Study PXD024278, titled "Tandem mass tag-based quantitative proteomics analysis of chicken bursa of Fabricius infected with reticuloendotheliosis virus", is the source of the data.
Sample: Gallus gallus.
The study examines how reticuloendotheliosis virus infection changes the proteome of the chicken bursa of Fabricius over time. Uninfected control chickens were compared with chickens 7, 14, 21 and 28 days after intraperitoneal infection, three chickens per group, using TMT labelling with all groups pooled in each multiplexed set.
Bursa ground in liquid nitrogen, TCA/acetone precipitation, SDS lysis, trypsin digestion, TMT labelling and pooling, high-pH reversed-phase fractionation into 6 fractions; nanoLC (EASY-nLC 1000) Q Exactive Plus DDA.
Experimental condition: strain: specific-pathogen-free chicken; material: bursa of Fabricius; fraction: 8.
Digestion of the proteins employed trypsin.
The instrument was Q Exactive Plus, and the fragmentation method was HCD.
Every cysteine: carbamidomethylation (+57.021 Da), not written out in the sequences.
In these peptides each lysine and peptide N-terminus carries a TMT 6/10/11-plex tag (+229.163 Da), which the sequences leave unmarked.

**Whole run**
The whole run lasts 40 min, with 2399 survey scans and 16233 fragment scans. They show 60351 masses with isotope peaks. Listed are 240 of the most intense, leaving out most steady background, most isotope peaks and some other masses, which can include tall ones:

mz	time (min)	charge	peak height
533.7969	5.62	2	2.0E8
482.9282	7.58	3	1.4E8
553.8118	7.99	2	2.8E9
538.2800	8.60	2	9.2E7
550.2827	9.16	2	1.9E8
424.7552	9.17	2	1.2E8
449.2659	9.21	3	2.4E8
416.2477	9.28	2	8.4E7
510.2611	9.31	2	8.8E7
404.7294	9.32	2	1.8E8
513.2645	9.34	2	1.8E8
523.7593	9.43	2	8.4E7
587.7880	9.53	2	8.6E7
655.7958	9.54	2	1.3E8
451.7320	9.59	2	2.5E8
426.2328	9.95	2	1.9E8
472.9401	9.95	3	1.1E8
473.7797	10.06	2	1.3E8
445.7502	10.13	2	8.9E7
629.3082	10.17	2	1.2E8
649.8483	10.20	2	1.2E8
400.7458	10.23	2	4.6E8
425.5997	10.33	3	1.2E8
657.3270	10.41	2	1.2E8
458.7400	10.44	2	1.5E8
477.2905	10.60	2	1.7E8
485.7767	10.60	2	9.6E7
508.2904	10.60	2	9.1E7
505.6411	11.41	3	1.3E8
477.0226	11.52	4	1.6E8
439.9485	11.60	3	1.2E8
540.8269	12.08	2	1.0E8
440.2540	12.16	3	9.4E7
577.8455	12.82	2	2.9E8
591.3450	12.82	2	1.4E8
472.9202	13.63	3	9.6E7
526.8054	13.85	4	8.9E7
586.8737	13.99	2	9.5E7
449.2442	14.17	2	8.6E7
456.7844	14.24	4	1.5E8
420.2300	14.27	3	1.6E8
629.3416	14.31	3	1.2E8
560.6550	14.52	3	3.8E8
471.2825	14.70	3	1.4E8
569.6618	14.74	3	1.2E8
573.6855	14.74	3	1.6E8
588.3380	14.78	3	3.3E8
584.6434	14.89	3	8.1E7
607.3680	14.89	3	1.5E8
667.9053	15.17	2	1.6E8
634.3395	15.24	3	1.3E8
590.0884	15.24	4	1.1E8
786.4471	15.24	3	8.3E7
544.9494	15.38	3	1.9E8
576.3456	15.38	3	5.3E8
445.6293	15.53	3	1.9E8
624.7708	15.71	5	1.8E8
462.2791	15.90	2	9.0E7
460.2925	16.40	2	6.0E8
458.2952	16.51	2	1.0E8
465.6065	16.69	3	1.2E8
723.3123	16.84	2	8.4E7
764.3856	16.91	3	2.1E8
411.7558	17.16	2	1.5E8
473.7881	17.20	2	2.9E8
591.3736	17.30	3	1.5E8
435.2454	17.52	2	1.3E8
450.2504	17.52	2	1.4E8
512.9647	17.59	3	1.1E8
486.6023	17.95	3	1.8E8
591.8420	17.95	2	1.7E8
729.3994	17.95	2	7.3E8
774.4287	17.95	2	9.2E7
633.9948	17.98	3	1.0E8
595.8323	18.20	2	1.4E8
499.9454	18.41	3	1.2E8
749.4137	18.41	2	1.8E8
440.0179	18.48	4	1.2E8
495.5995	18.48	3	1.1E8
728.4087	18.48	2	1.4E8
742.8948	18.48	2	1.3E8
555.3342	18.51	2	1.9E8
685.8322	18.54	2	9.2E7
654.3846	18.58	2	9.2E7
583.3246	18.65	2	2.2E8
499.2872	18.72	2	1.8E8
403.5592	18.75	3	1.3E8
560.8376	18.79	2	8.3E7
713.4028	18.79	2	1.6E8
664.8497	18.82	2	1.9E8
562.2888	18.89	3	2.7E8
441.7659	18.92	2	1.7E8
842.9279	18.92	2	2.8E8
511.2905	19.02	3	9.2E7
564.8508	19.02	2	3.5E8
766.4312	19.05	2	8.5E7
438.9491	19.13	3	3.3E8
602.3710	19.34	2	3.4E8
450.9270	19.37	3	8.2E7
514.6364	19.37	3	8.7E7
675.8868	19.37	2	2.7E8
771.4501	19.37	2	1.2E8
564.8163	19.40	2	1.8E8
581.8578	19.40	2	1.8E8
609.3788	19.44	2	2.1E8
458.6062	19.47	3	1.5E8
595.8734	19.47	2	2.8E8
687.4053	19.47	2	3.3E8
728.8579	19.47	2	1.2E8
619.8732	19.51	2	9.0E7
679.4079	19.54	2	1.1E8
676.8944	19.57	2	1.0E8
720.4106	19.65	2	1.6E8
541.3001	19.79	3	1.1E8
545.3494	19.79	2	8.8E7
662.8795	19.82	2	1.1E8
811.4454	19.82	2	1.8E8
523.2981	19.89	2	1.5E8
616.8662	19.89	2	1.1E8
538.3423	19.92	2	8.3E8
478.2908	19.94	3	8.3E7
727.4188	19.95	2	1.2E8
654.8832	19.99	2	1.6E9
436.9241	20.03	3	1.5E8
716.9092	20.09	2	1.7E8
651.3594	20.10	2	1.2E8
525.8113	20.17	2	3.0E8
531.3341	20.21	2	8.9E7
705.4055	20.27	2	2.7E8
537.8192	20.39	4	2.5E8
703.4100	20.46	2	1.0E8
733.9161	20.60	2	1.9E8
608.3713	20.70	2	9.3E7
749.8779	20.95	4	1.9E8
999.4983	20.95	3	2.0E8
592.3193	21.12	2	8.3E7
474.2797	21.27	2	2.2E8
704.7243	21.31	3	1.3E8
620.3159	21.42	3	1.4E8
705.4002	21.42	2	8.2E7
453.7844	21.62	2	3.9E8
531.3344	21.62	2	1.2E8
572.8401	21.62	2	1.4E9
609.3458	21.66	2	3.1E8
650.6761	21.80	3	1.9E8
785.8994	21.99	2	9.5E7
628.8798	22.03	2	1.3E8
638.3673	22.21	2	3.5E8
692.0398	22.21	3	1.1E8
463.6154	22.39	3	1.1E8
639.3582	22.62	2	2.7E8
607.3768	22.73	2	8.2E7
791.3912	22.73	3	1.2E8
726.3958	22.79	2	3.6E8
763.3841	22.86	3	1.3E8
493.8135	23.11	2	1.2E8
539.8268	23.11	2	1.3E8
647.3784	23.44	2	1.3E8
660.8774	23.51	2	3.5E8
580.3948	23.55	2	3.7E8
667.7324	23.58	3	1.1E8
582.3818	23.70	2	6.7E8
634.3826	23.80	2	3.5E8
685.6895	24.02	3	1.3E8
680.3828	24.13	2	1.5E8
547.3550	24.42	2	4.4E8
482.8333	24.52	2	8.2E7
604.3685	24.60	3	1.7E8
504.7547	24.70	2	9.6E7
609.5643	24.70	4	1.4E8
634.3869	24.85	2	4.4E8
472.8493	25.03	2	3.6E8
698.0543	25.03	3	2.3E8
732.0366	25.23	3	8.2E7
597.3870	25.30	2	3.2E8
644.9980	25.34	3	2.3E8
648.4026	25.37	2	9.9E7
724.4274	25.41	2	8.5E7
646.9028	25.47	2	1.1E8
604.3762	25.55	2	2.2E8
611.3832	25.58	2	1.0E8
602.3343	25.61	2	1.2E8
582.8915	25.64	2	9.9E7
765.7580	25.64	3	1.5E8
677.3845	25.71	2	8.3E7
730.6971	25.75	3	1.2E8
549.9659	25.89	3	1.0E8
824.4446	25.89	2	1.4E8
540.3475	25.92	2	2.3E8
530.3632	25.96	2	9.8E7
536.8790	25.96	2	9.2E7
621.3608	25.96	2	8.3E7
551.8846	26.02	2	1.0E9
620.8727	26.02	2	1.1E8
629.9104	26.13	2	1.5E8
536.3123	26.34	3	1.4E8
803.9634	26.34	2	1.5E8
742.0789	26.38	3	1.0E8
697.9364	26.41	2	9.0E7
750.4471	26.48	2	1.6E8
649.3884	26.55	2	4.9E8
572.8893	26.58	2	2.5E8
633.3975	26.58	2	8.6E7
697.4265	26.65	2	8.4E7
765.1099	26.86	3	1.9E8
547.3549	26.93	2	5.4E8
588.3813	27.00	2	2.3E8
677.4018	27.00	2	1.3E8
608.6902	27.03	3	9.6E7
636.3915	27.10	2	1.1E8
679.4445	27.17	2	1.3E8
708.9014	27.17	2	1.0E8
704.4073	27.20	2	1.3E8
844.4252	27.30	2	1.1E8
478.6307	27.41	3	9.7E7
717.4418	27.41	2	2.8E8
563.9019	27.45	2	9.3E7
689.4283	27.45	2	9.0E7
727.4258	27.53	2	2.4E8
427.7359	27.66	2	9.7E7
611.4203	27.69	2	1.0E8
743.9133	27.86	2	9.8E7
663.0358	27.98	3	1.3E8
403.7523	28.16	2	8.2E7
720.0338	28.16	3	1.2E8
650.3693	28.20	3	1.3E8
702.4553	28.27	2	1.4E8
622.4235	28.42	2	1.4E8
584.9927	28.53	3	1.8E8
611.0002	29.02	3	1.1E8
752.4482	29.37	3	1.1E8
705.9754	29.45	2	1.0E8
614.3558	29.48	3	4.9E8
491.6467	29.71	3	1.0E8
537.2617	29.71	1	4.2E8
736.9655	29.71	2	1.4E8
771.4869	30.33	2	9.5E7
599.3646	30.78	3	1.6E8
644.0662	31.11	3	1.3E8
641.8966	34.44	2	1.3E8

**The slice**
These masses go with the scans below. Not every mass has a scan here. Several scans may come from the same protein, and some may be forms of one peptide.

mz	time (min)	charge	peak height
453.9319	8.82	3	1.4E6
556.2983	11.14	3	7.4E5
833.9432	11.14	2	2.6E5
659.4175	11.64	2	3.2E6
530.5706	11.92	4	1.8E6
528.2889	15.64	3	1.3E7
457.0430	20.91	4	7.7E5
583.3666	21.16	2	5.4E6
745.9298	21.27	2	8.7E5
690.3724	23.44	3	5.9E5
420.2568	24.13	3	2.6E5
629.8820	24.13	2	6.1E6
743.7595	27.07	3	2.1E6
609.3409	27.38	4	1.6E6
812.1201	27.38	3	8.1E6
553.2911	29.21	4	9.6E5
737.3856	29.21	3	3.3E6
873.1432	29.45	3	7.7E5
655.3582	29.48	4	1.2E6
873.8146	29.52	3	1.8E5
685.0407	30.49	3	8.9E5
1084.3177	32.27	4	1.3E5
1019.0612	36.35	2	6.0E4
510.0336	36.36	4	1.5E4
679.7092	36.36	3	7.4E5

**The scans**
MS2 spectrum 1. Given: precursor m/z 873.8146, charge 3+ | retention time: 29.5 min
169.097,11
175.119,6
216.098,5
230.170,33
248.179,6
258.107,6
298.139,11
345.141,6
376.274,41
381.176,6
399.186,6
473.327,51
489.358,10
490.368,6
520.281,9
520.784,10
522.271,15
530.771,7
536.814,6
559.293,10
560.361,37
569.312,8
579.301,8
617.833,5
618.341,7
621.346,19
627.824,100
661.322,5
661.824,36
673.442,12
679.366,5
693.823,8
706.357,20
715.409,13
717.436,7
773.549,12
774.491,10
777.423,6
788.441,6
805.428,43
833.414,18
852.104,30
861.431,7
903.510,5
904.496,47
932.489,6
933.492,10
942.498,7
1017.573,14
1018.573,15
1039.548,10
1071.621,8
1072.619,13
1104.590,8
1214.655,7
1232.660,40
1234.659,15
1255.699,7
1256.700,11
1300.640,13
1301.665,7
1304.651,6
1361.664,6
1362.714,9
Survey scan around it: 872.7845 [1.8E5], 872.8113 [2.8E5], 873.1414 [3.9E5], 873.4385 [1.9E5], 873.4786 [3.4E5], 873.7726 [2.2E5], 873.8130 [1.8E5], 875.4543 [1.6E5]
Candidate: AEEFVVLSQEPSPAETISPK selected as M+3 (prob. 99%)
Fragment ions:
cleaved tag: 230.170
internal PAE: 298.139
internal SQE: 345.141
y1: 376.274
internal PAET: 399.186
y2: 473.327
b3: 559.293
y3: 560.361
y4: 673.442
b4: 706.357
y5: 774.491
b5: 805.428
b6: 904.496
b7: 1017.573
b7 isotope: 1018.573
y8: 1071.621
y8 isotope: 1072.619
b9-H2O: 1214.655
b9: 1232.660
y10: 1255.699
y10 isotope: 1256.700

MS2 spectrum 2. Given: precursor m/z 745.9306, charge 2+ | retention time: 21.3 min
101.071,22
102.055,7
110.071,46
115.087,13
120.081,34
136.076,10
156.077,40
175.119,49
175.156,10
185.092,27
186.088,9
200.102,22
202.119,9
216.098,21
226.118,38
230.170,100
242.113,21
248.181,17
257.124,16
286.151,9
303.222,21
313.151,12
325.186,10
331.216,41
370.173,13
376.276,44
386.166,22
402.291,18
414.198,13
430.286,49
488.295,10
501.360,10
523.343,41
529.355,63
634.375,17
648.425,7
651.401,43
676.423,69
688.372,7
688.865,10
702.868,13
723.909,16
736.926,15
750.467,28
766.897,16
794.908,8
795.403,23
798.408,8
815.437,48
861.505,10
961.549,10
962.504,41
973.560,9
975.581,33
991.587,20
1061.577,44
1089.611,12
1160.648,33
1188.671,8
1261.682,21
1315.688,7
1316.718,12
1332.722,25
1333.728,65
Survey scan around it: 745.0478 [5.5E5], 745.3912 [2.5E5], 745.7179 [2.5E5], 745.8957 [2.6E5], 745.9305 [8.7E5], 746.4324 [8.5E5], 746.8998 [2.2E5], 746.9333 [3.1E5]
Candidate: TVVFPSTQVQR (prob. 99%)
Fragment ions:
imm. Q: 101.071
imm. F: 120.081
y1: 175.119
cleaved tag: 230.170
y2-NH3: 286.151
a1: 303.222
b1: 331.216
a2: 402.291
internal PSTQ: 414.198
b2: 430.286
a3: 501.360
b3: 529.355
a4: 648.425
b4: 676.423
prec-H2O++: 736.926
y7-NH3: 798.408
y7: 815.437
b7: 961.549
y8: 962.504
y9: 1061.577
b8: 1089.611
y10: 1160.648
b9: 1188.671

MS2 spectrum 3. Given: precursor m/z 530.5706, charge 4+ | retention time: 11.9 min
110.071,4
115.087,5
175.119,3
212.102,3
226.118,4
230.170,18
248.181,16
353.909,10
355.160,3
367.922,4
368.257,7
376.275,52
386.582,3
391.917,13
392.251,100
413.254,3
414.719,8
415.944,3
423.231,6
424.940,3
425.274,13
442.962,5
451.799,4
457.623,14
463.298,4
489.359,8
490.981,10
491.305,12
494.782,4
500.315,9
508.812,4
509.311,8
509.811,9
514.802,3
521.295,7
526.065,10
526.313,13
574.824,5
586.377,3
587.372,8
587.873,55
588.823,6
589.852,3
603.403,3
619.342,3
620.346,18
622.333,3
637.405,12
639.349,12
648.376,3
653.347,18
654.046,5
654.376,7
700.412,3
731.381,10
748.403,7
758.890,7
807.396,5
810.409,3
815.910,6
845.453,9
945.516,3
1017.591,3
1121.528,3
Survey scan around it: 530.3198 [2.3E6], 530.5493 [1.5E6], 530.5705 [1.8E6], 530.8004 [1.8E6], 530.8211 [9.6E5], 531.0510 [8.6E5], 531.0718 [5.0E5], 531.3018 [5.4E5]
Candidate: KKDDVPQEDK selected as M+1 (prob. 99%)
Fragment ions:
internal PQ: 226.118
cleaved tag: 230.170
b3+++: 353.909
internal PQE: 355.160
y1: 376.275
b4+++: 392.251
y5-NH3++: 414.719
y5++: 423.231
b5+++: 425.274
b6+++: 457.623
y2: 491.305
b7+++: 500.315
prec-NH3++++: 526.065
prec-NH3++++ isotope: 526.313
b4++: 587.873
y3: 620.346
b5++: 637.405
y4-NH3: 731.381
y4: 748.403
y5: 845.453

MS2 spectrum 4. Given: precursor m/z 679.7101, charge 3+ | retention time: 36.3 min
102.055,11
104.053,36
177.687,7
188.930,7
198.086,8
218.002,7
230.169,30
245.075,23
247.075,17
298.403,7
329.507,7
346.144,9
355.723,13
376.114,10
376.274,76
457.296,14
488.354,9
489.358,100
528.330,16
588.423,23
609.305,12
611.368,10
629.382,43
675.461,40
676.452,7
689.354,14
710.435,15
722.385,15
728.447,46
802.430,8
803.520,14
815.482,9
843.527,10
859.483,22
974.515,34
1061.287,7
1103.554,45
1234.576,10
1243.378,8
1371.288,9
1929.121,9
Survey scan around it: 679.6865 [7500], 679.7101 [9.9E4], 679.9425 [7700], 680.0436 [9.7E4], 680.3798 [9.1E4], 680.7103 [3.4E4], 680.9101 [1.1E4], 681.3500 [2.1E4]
Candidate: NLATVMDEMQSVLK (prob. 99%)
Fragment ions:
imm. E: 102.055
imm. M: 104.053
cleaved tag: 230.169
internal DE: 245.075
internal MD: 247.075
internal VMD: 346.144
internal MDE: 376.114
y1: 376.274
b2: 457.296
y2: 489.358
b3: 528.330
y3: 588.423
b4-H2O: 611.368
b4: 629.382
y4: 675.461
b5-H2O: 710.435
b5: 728.447
y5: 803.520
b6: 859.483
b7: 974.515
b8: 1103.554

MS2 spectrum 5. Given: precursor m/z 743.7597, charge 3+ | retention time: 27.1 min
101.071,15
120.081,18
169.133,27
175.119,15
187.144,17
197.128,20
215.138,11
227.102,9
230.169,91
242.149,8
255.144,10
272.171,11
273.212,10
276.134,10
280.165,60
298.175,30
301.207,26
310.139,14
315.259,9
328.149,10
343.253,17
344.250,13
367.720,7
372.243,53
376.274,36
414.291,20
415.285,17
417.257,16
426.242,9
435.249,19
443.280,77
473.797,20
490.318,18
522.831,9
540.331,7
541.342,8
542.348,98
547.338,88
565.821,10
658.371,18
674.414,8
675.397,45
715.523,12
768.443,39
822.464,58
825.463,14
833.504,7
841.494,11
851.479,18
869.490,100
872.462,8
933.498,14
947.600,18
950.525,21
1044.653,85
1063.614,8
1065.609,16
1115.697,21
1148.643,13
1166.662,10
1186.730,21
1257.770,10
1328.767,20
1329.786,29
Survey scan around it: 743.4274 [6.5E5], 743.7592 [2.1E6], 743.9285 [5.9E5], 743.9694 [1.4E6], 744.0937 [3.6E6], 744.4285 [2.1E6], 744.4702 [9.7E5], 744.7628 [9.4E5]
Candidate: IAQPETPVTLQFQGNK (prob. 99%)
Fragment ions:
imm. Q: 101.071
imm. F: 120.081
internal PV-CO: 169.133
internal TL-CO: 187.144
internal PV: 197.128
internal TL: 215.138
internal PE: 227.102
cleaved tag: 230.169
internal LQ: 242.149
internal QF: 276.134
internal TPV-H2O: 280.165
internal TPV: 298.175
internal PET-H2O: 310.139
a1: 315.259
internal PET: 328.149
b1: 343.253
y1: 376.274
b2: 414.291
y2: 490.318
b3: 542.348
y3: 547.338
y4-NH3: 658.371
y4: 675.397
b5: 768.443
y5: 822.464
a6: 841.494
b6-H2O: 851.479
b6: 869.490
y6-NH3: 933.498
y6: 950.525
y7: 1063.614
b8: 1065.609
b9-H2O: 1148.643
b9: 1166.662
Looks chimeric with: AAAPPPVLVAVPR, 2+, precursor 743.97. Ions: y1 175.119, y2 272.171, b2 372.243, b3 443.280, b4 540.331, y5 541.342, b7 833.504, y9 947.600, y10 1044.653, y11 1115.697, y12 1186.730

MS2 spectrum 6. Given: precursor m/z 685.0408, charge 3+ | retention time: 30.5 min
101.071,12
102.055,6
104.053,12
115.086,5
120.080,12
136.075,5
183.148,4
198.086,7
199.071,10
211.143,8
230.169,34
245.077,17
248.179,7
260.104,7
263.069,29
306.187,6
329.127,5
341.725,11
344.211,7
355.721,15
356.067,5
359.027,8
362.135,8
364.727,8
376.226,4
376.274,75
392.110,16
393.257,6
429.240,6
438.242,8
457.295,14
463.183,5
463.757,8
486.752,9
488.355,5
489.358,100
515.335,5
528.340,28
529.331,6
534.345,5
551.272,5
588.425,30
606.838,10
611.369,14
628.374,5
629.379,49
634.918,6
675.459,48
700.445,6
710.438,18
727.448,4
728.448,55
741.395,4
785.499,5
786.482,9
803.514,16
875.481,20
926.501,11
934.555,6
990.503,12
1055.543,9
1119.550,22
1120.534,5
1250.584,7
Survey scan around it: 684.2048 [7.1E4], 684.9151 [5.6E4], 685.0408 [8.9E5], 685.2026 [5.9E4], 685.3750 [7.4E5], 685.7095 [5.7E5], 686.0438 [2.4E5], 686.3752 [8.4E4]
Against scan 4, the neutral mass is about 15.99 Da heavier. Recurring here: scan 4's b2, b4, b5, y1, y2, y3, y4 and y5. Shifted by that mass: that scan's b6 to 875.481, b7 to 990.503, b8 to 1119.550.
Candidate: NLATVM[Oxidation]DEMQSVLK (prob. 99%)
Fragment ions:
imm. Q: 101.071
imm. E: 102.055
imm. M: 104.053
cleaved tag: 230.169
internal DE: 245.077
internal MQ: 260.104
internal M[Oxidation]D: 263.069
b1: 344.211
internal VM[Oxidation]D: 362.135
y1: 376.274
internal M[Oxidation]DE: 392.110
y5-H2O++: 393.257
b2: 457.295
internal TVM[Oxidation]D: 463.183
y2: 489.358
y3: 588.425
b4-H2O: 611.369
b4: 629.379
y4: 675.459
b5-H2O: 710.438
b5: 728.448
y5-H2O: 785.499
y5-NH3: 786.482
y5: 803.514
b6: 875.481
y6: 934.555
b7: 990.503
b8: 1119.550
b9: 1250.584

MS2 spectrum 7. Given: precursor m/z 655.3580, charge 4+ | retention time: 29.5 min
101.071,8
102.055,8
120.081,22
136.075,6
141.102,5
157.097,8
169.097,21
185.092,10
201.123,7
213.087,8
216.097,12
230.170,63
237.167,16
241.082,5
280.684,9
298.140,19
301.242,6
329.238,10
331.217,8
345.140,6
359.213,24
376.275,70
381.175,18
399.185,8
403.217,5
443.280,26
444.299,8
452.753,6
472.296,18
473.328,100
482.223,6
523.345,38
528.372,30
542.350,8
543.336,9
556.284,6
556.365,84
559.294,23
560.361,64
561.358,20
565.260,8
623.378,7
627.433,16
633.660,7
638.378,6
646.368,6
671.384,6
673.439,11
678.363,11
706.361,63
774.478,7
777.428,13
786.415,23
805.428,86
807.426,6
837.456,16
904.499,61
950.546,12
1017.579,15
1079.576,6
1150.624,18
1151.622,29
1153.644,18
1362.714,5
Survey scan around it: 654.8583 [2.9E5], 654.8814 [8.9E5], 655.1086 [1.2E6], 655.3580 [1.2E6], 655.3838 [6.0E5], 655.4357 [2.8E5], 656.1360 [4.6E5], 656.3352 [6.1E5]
Candidate: AEEFVVLSQ[Deamidated]EPSPAETISPK selected as M+1 (prob. 65%); or AEEFVVLSQEPSPAETISPK selected as M+2 (prob. 25%)
Fragment ions, assuming the first:
imm. E: 102.055
imm. F: 120.081
internal PA-CO: 141.102
internal PS-CO: 157.097
internal PA: 169.097
internal PS: 185.092
internal LS: 201.123
cleaved tag: 230.170
y2++: 237.167
y3++: 280.684
internal PAE: 298.140
y1: 376.275
internal PAET: 399.185
y2: 473.328
internal PSPAE: 482.223
y3-H2O: 542.350
y3-NH3: 543.336
b3: 559.294
y3: 560.361
y4: 673.439
a4: 678.363
b4: 706.361
b5: 805.428
b6: 904.499
b7: 1017.579
b10: 1362.714

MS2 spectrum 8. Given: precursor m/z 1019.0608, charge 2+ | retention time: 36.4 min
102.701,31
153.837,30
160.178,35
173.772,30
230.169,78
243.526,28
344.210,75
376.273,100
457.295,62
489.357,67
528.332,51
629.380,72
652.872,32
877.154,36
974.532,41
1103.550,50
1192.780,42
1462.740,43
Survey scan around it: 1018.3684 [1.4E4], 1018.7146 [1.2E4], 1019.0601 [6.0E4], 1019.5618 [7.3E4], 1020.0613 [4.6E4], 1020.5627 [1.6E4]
The same neutral mass as scan 4, in a different charge state and at about the same time. Recurring here: scan 4's b2, b3, b4, b8, y1 and y2.
Candidate: NLATVMDEMQSVLK (prob. 99%)
Fragment ions:
cleaved tag: 230.169
b1: 344.210
y1: 376.273
b2: 457.295
y2: 489.357
b3: 528.332
b4: 629.380
b8: 1103.550

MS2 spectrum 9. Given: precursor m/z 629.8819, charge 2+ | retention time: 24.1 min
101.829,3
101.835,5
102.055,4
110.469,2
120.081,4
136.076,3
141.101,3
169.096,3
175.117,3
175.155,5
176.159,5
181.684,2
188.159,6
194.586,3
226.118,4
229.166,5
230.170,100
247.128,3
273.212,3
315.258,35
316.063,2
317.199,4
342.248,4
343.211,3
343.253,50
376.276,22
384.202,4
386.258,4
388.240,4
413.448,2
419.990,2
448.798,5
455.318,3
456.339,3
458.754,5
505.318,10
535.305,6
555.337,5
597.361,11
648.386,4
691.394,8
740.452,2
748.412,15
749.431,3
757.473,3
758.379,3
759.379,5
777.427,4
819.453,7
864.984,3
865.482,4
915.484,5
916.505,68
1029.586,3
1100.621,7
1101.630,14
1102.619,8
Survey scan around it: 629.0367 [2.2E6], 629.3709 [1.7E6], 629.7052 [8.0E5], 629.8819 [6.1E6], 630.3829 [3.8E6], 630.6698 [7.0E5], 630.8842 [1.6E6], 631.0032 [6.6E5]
Candidate: LPAGWEK (prob. 99%)
Fragment ions:
imm. E: 102.055
internal PA-CO: 141.101
internal PA: 169.096
internal PAG: 226.118
cleaved tag: 230.170
a1: 315.258
b1: 343.253
y1: 376.276
y6++: 458.754
y2: 505.318
y3: 691.394
y4: 748.412
y5: 819.453
b6-H2O: 865.482
y6: 916.505

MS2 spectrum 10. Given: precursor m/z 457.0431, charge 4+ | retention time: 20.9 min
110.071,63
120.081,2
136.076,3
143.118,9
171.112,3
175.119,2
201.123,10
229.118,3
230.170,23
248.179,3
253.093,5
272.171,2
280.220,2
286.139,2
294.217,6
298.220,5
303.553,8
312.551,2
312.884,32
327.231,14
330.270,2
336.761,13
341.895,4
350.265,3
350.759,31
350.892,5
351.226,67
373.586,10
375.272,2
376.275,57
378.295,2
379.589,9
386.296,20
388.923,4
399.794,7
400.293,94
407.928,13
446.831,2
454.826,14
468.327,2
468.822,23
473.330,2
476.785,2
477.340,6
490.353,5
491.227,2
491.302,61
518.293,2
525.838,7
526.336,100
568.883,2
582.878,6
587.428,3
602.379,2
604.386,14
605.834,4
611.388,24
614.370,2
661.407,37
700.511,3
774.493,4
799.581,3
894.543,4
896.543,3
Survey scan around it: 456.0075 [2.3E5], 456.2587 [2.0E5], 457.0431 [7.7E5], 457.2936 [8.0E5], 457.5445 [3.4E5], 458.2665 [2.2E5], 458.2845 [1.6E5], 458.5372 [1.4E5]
Candidate: KIVHDLGLDK (prob. 99%)
Fragment ions:
imm. H: 110.071
internal LG-CO: 143.118
internal LG: 171.112
internal DL-CO: 201.123
internal DL: 229.118
cleaved tag: 230.170
internal HD: 253.093
internal DLG: 286.139
b1++: 294.217
b4+++: 312.884
b2++: 350.759
b5+++: 351.226
y1: 376.275
b6+++: 388.923
b3++: 400.293
b7+++: 407.928
b4++: 468.822
y2: 491.302
b5++: 526.336
b6++: 582.878
b1: 587.428
b7-H2O++: 602.379
y3: 604.386
b7++: 611.388
y4: 661.407
b2: 700.511
y5: 774.493
b3: 799.581

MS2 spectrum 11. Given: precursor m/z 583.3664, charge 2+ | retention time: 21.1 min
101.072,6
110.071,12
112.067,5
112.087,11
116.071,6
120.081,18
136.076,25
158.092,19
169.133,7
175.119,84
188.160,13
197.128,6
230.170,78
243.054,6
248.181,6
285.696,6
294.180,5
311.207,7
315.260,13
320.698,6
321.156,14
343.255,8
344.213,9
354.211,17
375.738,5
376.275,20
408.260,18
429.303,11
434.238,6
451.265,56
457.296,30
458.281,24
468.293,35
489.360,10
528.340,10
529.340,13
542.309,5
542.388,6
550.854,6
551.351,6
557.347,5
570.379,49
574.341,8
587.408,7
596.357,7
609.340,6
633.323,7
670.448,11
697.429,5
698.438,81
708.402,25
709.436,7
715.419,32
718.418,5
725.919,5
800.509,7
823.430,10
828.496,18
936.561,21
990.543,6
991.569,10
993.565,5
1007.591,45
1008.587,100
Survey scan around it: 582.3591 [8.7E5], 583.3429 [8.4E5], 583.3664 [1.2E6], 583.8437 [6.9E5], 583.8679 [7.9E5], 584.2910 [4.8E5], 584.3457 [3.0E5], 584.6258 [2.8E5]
Candidate: GGLLQPPVR (prob. 98%)
Fragment ions:
imm. Q: 101.072
imm. R-NH3: 112.087
y1-NH3: 158.092
y1: 175.119
cleaved tag: 230.170
internal PPV: 294.180
b2: 344.213
y3-NH3: 354.211
a3: 429.303
y4-NH3: 451.265
b3: 457.296
y4: 468.293
a4: 542.388
b4: 570.379
y5: 596.357
a5: 670.448
b5: 698.438
y6: 709.436

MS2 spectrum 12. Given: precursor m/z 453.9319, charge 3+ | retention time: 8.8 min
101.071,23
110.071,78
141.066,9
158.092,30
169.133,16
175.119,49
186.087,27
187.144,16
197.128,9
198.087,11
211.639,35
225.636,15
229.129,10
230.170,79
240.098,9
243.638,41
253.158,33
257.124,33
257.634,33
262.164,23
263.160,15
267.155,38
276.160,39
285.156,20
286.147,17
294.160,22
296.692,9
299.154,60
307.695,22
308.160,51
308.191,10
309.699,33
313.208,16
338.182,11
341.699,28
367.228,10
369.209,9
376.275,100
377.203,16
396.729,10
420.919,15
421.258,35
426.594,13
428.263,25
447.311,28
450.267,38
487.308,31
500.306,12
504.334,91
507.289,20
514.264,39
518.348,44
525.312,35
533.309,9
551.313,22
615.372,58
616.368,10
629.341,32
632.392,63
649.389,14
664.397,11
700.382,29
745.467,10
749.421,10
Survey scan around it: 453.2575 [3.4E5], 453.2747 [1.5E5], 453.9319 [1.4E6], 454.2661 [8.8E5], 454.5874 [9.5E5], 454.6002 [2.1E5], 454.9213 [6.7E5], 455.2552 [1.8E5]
Candidate: M[Oxidation]HTLQQK (prob. 80%)
Fragment ions:
imm. Q: 101.071
imm. H: 110.071
cleaved tag: 230.170
b2++: 257.634
b3-H2O++: 299.154
b3++: 308.160
y1: 376.275
b1: 377.203
b2-CH4SO: 450.267
y2-NH3: 487.308
y2: 504.334
b2: 514.264
b3-CH4SO: 551.313
y3-NH3: 615.372
y3: 632.392
b4-CH4SO: 664.397
Looks chimeric with: QAAEAHPPVGR, 3+, precursor 454.59. Ions: y1 175.119, y4 428.263, b3 500.306, y5 525.312, b4 629.341, b5 700.382

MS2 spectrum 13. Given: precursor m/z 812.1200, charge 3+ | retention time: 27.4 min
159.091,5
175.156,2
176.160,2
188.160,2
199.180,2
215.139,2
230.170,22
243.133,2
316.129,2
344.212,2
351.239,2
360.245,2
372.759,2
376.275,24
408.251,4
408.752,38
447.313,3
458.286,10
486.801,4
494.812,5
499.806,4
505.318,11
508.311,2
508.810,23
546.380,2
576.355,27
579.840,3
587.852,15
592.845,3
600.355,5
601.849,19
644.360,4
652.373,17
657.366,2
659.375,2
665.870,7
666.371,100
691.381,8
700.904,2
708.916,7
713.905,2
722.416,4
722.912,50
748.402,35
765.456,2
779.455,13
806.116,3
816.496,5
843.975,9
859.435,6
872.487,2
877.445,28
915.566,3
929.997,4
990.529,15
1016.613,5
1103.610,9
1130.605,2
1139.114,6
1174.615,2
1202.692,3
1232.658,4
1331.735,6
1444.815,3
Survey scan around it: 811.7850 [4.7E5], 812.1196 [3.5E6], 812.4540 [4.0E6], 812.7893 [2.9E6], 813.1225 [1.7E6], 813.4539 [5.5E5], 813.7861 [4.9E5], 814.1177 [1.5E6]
Candidate: NKDVTWELLEGDAEK (prob. 99%)
Fragment ions:
imm. W: 159.091
internal EL-CO: 215.139
cleaved tag: 230.170
internal EL: 243.133
internal WE: 316.129
b1: 344.212
b2++: 351.239
y1: 376.275
b3++: 408.752
b4++: 458.286
b5-H2O++: 499.806
y2: 505.318
b5++: 508.810
y3: 576.355
b6-H2O++: 592.845
b6++: 601.849
b7-H2O++: 657.366
b7++: 666.371
y4: 691.381
b8-H2O++: 713.905
b8++: 722.912
y5: 748.402
b9++: 779.455
prec-H2O+++: 806.116
b3: 816.496
b10++: 843.975
y6-H2O: 859.435
b11++: 872.487
y6: 877.445
b4: 915.566
b12++: 929.997
y7: 990.529
b5: 1016.613
y8: 1103.610
b6: 1202.692
y9: 1232.658
b7: 1331.735
b8: 1444.815

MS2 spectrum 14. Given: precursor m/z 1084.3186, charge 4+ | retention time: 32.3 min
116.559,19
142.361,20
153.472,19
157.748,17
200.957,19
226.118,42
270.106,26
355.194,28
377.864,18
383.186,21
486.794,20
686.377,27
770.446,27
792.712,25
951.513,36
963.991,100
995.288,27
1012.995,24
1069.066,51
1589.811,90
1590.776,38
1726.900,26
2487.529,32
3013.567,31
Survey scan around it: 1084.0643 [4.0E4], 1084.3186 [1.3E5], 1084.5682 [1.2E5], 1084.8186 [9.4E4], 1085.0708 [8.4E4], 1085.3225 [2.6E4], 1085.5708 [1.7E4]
Candidate: ENKPVGQCPVCQAPIPQPDGIPNVDNVLFSSLQTR selected as M+1 (prob. 60%)
Fragment ions:
internal PDG: 270.106
internal PDGI: 383.186
b8++: 686.377
y8: 951.513
b13++: 963.991
b15++: 1069.066
y14: 1589.811

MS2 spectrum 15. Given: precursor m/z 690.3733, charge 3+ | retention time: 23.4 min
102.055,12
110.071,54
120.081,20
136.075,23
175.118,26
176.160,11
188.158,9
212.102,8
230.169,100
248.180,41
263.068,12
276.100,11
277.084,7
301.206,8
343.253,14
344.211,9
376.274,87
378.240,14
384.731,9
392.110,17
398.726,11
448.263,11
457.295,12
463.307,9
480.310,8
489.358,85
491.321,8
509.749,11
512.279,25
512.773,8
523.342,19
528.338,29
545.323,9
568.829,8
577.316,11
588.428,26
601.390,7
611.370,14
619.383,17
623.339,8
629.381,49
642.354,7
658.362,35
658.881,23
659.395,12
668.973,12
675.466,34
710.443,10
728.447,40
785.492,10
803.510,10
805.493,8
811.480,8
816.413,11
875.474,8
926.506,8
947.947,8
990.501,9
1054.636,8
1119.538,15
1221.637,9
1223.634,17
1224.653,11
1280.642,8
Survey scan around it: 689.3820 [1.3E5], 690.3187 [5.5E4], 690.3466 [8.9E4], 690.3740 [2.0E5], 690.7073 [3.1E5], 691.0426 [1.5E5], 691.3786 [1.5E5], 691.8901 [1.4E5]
Compared with scan 6, the neutral mass is about 16.00 Da heavier. The peaks in common include scan 6's b6, b7, b8, y1, y2, y3, y4 and y5.
Candidate: NLATVM[Oxidation]DEM[Oxidation]QSVLK (prob. 99%)
Fragment ions:
imm. E: 102.055
cleaved tag: 230.169
b1: 344.211
y1: 376.274
internal M[Oxidation]DE: 392.110
b2: 457.295
y2: 489.358
b3: 528.338
y3: 588.428
b4-H2O: 611.370
b4: 629.381
y4: 675.466
b5-H2O: 710.443
b5: 728.447
y5: 803.510
b6-CH4SO: 811.480
b6: 875.474
b7-CH4SO: 926.506
b7: 990.501
b8: 1119.538

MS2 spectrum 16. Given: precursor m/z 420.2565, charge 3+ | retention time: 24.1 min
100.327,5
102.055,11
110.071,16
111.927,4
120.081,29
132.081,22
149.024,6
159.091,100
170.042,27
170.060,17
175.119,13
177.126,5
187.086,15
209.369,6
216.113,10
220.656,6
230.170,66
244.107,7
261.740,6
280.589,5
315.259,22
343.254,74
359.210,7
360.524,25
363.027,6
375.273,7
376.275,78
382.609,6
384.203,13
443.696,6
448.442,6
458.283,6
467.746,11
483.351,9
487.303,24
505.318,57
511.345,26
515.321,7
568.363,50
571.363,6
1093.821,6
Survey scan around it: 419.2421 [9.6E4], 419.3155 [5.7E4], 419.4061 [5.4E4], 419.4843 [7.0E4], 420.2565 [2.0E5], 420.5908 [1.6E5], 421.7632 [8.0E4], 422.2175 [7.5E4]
The same neutral mass as scan 9, in a different charge state and at about the same time. The peaks in common include that scan's b1, y1 and y2.
Candidate: LPAGWEK (prob. 98%)
Fragment ions:
imm. E: 102.055
imm. W: 159.091
internal GW-CO: 216.113
cleaved tag: 230.170
internal GW: 244.107
a1: 315.259
b1: 343.254
y1: 376.275
a3: 483.351
y2-H2O: 487.303
y2: 505.318
b3: 511.345
b4: 568.363

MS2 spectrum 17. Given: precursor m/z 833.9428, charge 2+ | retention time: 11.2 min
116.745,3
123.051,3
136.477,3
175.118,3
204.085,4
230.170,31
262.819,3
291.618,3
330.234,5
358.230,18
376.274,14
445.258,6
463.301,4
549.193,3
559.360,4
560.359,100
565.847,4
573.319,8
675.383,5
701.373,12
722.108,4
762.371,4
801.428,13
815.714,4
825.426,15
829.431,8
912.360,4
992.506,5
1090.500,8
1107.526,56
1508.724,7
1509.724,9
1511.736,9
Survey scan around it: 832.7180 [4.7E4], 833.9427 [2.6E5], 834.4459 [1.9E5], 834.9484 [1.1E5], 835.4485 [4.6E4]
Candidate: QSQQQYDPSK (prob. 99%)
Fragment ions:
cleaved tag: 230.170
a1: 330.234
b1: 358.230
y1: 376.274
b2: 445.258
y2: 463.301
y3: 560.359
b3: 573.319
y4: 675.383
b4: 701.373
prec-NH3++: 825.426
b5: 829.431
b6: 992.506
b7-NH3: 1090.500
b7: 1107.526

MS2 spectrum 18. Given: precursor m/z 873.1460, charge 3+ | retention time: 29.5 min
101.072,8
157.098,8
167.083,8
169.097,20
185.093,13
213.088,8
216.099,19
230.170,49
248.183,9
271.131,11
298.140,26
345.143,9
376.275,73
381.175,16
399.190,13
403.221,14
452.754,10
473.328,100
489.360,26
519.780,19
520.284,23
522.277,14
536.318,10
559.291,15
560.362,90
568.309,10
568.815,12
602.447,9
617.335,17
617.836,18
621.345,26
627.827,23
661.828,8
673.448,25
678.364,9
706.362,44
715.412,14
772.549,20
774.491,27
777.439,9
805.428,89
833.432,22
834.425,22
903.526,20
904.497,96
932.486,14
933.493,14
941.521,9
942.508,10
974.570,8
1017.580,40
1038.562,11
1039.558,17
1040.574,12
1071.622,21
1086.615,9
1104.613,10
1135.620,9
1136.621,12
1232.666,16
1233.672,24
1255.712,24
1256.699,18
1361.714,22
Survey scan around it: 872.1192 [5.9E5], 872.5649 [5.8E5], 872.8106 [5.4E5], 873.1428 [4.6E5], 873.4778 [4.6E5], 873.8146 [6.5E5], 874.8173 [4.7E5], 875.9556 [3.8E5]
Candidate: AEEFVVLSQEPSPAETISPK selected as M+1 (prob. 99%)
Fragment ions:
imm. Q: 101.072
internal PS-CO: 157.098
internal PS-H2O: 167.083
internal PA: 169.097
internal PS: 185.093
internal SQ: 216.099
cleaved tag: 230.170
internal PAE: 298.140
internal SQE: 345.143
y1: 376.275
internal PAET: 399.190
y2: 473.328
y8++: 536.318
b3: 559.291
y3: 560.362
y4: 673.448
a4: 678.364
b4: 706.362
y5: 774.491
b5: 805.428
y6: 903.526
b6: 904.497
y7: 974.570
b7: 1017.580
y8: 1071.622
b8: 1104.613
b9: 1232.666
b9 isotope: 1233.672
y10: 1255.712
b10: 1361.714

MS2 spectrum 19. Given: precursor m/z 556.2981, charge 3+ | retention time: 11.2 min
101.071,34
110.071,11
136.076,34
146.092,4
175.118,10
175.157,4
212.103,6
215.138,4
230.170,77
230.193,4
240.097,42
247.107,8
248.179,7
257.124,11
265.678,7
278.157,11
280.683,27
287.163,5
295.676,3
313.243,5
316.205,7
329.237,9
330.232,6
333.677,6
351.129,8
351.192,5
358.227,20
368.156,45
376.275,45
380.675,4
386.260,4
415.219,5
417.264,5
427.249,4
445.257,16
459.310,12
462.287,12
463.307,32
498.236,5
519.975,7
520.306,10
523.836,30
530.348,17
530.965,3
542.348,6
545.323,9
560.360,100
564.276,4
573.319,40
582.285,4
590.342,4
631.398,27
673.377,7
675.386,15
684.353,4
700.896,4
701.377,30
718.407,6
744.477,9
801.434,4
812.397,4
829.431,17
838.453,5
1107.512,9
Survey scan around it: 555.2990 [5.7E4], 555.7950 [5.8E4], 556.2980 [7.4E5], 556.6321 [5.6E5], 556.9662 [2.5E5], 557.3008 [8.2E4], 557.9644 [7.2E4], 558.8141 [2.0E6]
The same neutral mass as scan 17, at another charge and at about the same time. Shared peaks include that scan's b2, b3, b4, b5, y1, y2, y3 and y4.
Candidate: QSQQQYDPSK (prob. 99%)
Fragment ions:
imm. Q: 101.071
imm. Y: 136.076
cleaved tag: 230.170
internal QQ: 257.124
y3++: 280.683
a1: 330.232
b1: 358.227
y1: 376.275
a2: 417.264
b2-H2O: 427.249
b2: 445.257
y2: 463.307
y3-H2O: 542.348
a3: 545.323
y3: 560.360
b3: 573.319
a4: 673.377
y4: 675.386
b4-NH3: 684.353
b4: 701.377
a5: 801.434
b5: 829.431
y5: 838.453

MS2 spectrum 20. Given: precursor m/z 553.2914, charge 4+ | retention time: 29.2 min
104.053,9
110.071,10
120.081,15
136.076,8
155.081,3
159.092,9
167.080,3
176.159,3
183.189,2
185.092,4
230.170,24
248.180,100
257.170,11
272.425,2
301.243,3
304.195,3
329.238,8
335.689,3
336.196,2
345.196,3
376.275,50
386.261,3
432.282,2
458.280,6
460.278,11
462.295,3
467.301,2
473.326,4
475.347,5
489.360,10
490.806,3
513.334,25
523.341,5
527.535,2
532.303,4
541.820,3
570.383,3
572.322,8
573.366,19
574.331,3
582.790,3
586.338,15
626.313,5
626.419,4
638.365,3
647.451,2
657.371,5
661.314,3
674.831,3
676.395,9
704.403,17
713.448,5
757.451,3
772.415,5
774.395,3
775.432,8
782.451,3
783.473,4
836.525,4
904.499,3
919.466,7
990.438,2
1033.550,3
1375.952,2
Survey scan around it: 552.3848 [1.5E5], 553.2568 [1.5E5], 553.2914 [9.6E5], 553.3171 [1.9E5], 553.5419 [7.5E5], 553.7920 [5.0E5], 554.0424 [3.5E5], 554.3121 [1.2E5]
Candidate: VMLMASPSMEDLYHK (prob. 99%)
Fragment ions:
imm. M: 104.053
imm. H: 110.071
imm. Y: 136.076
cleaved tag: 230.170
y2++: 257.170
a1: 301.243
b1: 329.238
y1: 376.275
a2: 432.282
b2: 460.278
y2: 513.334
b3: 573.366
y8++: 626.313
y3: 676.395
b4: 704.403
b5: 775.432
y5: 904.499
y6: 1033.550
Looks chimeric with: DLQWLNTEGPISLHK, 4+, precursor 553.07. Ions: b2 458.280, b3 586.338, y3 626.419, y4 713.448, b4 772.415

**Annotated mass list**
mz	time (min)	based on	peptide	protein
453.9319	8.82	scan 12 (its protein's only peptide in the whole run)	M[Oxidation]HTLQQK (uncertain)	OMP, if the peptide is right (rests on one peptide)
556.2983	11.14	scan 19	QSQQQYDPSK	EP400
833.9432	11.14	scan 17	QSQQQYDPSK	EP400
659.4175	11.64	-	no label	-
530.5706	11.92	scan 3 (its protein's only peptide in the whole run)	KKDDVPQEDK selected as M+1	FRG1BP (rests on one peptide)
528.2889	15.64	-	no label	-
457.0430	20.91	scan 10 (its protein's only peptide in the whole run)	KIVHDLGLDK	MRPL30 (rests on one peptide)
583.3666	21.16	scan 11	GGLLQPPVR	CCAR1
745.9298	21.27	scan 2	TVVFPSTQVQR	EP400
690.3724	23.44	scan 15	NLATVM[Oxidation]DEM[Oxidation]QSVLK	CCAR1
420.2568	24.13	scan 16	LPAGWEK	PIN1
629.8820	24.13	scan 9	LPAGWEK	PIN1
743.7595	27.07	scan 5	IAQPETPVTLQFQGNK	EP400
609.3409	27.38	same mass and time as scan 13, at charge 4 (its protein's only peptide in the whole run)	NKDVTWELLEGDAEK	SSB (rests on one peptide)
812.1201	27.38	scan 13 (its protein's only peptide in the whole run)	NKDVTWELLEGDAEK	SSB (rests on one peptide)
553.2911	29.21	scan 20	VMLMASPSMEDLYHK	CCAR1
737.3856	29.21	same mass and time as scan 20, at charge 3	VMLMASPSMEDLYHK	CCAR1
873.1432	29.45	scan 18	AEEFVVLSQEPSPAETISPK selected as M+1	EP400
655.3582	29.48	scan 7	AEEFVVLSQ[Deamidated]EPSPAETISPK selected as M+1 (uncertain)	EP400
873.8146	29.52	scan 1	AEEFVVLSQEPSPAETISPK selected as M+3	EP400
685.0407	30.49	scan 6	NLATVM[Oxidation]DEMQSVLK	CCAR1
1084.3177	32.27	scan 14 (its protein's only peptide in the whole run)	ENKPVGQCPVCQAPIPQPDGIPNVDNVLFSSLQTR selected as M+1 (uncertain)	PMLL, if the peptide is right (rests on one peptide)
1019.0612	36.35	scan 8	NLATVMDEMQSVLK	CCAR1
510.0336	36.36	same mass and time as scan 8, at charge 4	NLATVMDEMQSVLK	CCAR1
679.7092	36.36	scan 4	NLATVMDEMQSVLK	CCAR1

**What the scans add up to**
- Scans 1, 2, 5, 7, 17, 18 and 19: 4 peptides of E1A binding protein p400 (EP400, A0A8V0ZHD2). These scans cover residues 487-496, 1400-1410, 1535-1550 and 2002-2021 of its 3055 residues.
- Scans 4, 6, 8, 11, 15 and 20: 3 peptides of Cell division cycle and apoptosis regulator protein 1 (CCAR1, A0A8V0ZTK7). These scans cover residues 276-284, 450-464 and 1130-1143 of its 1163 residues.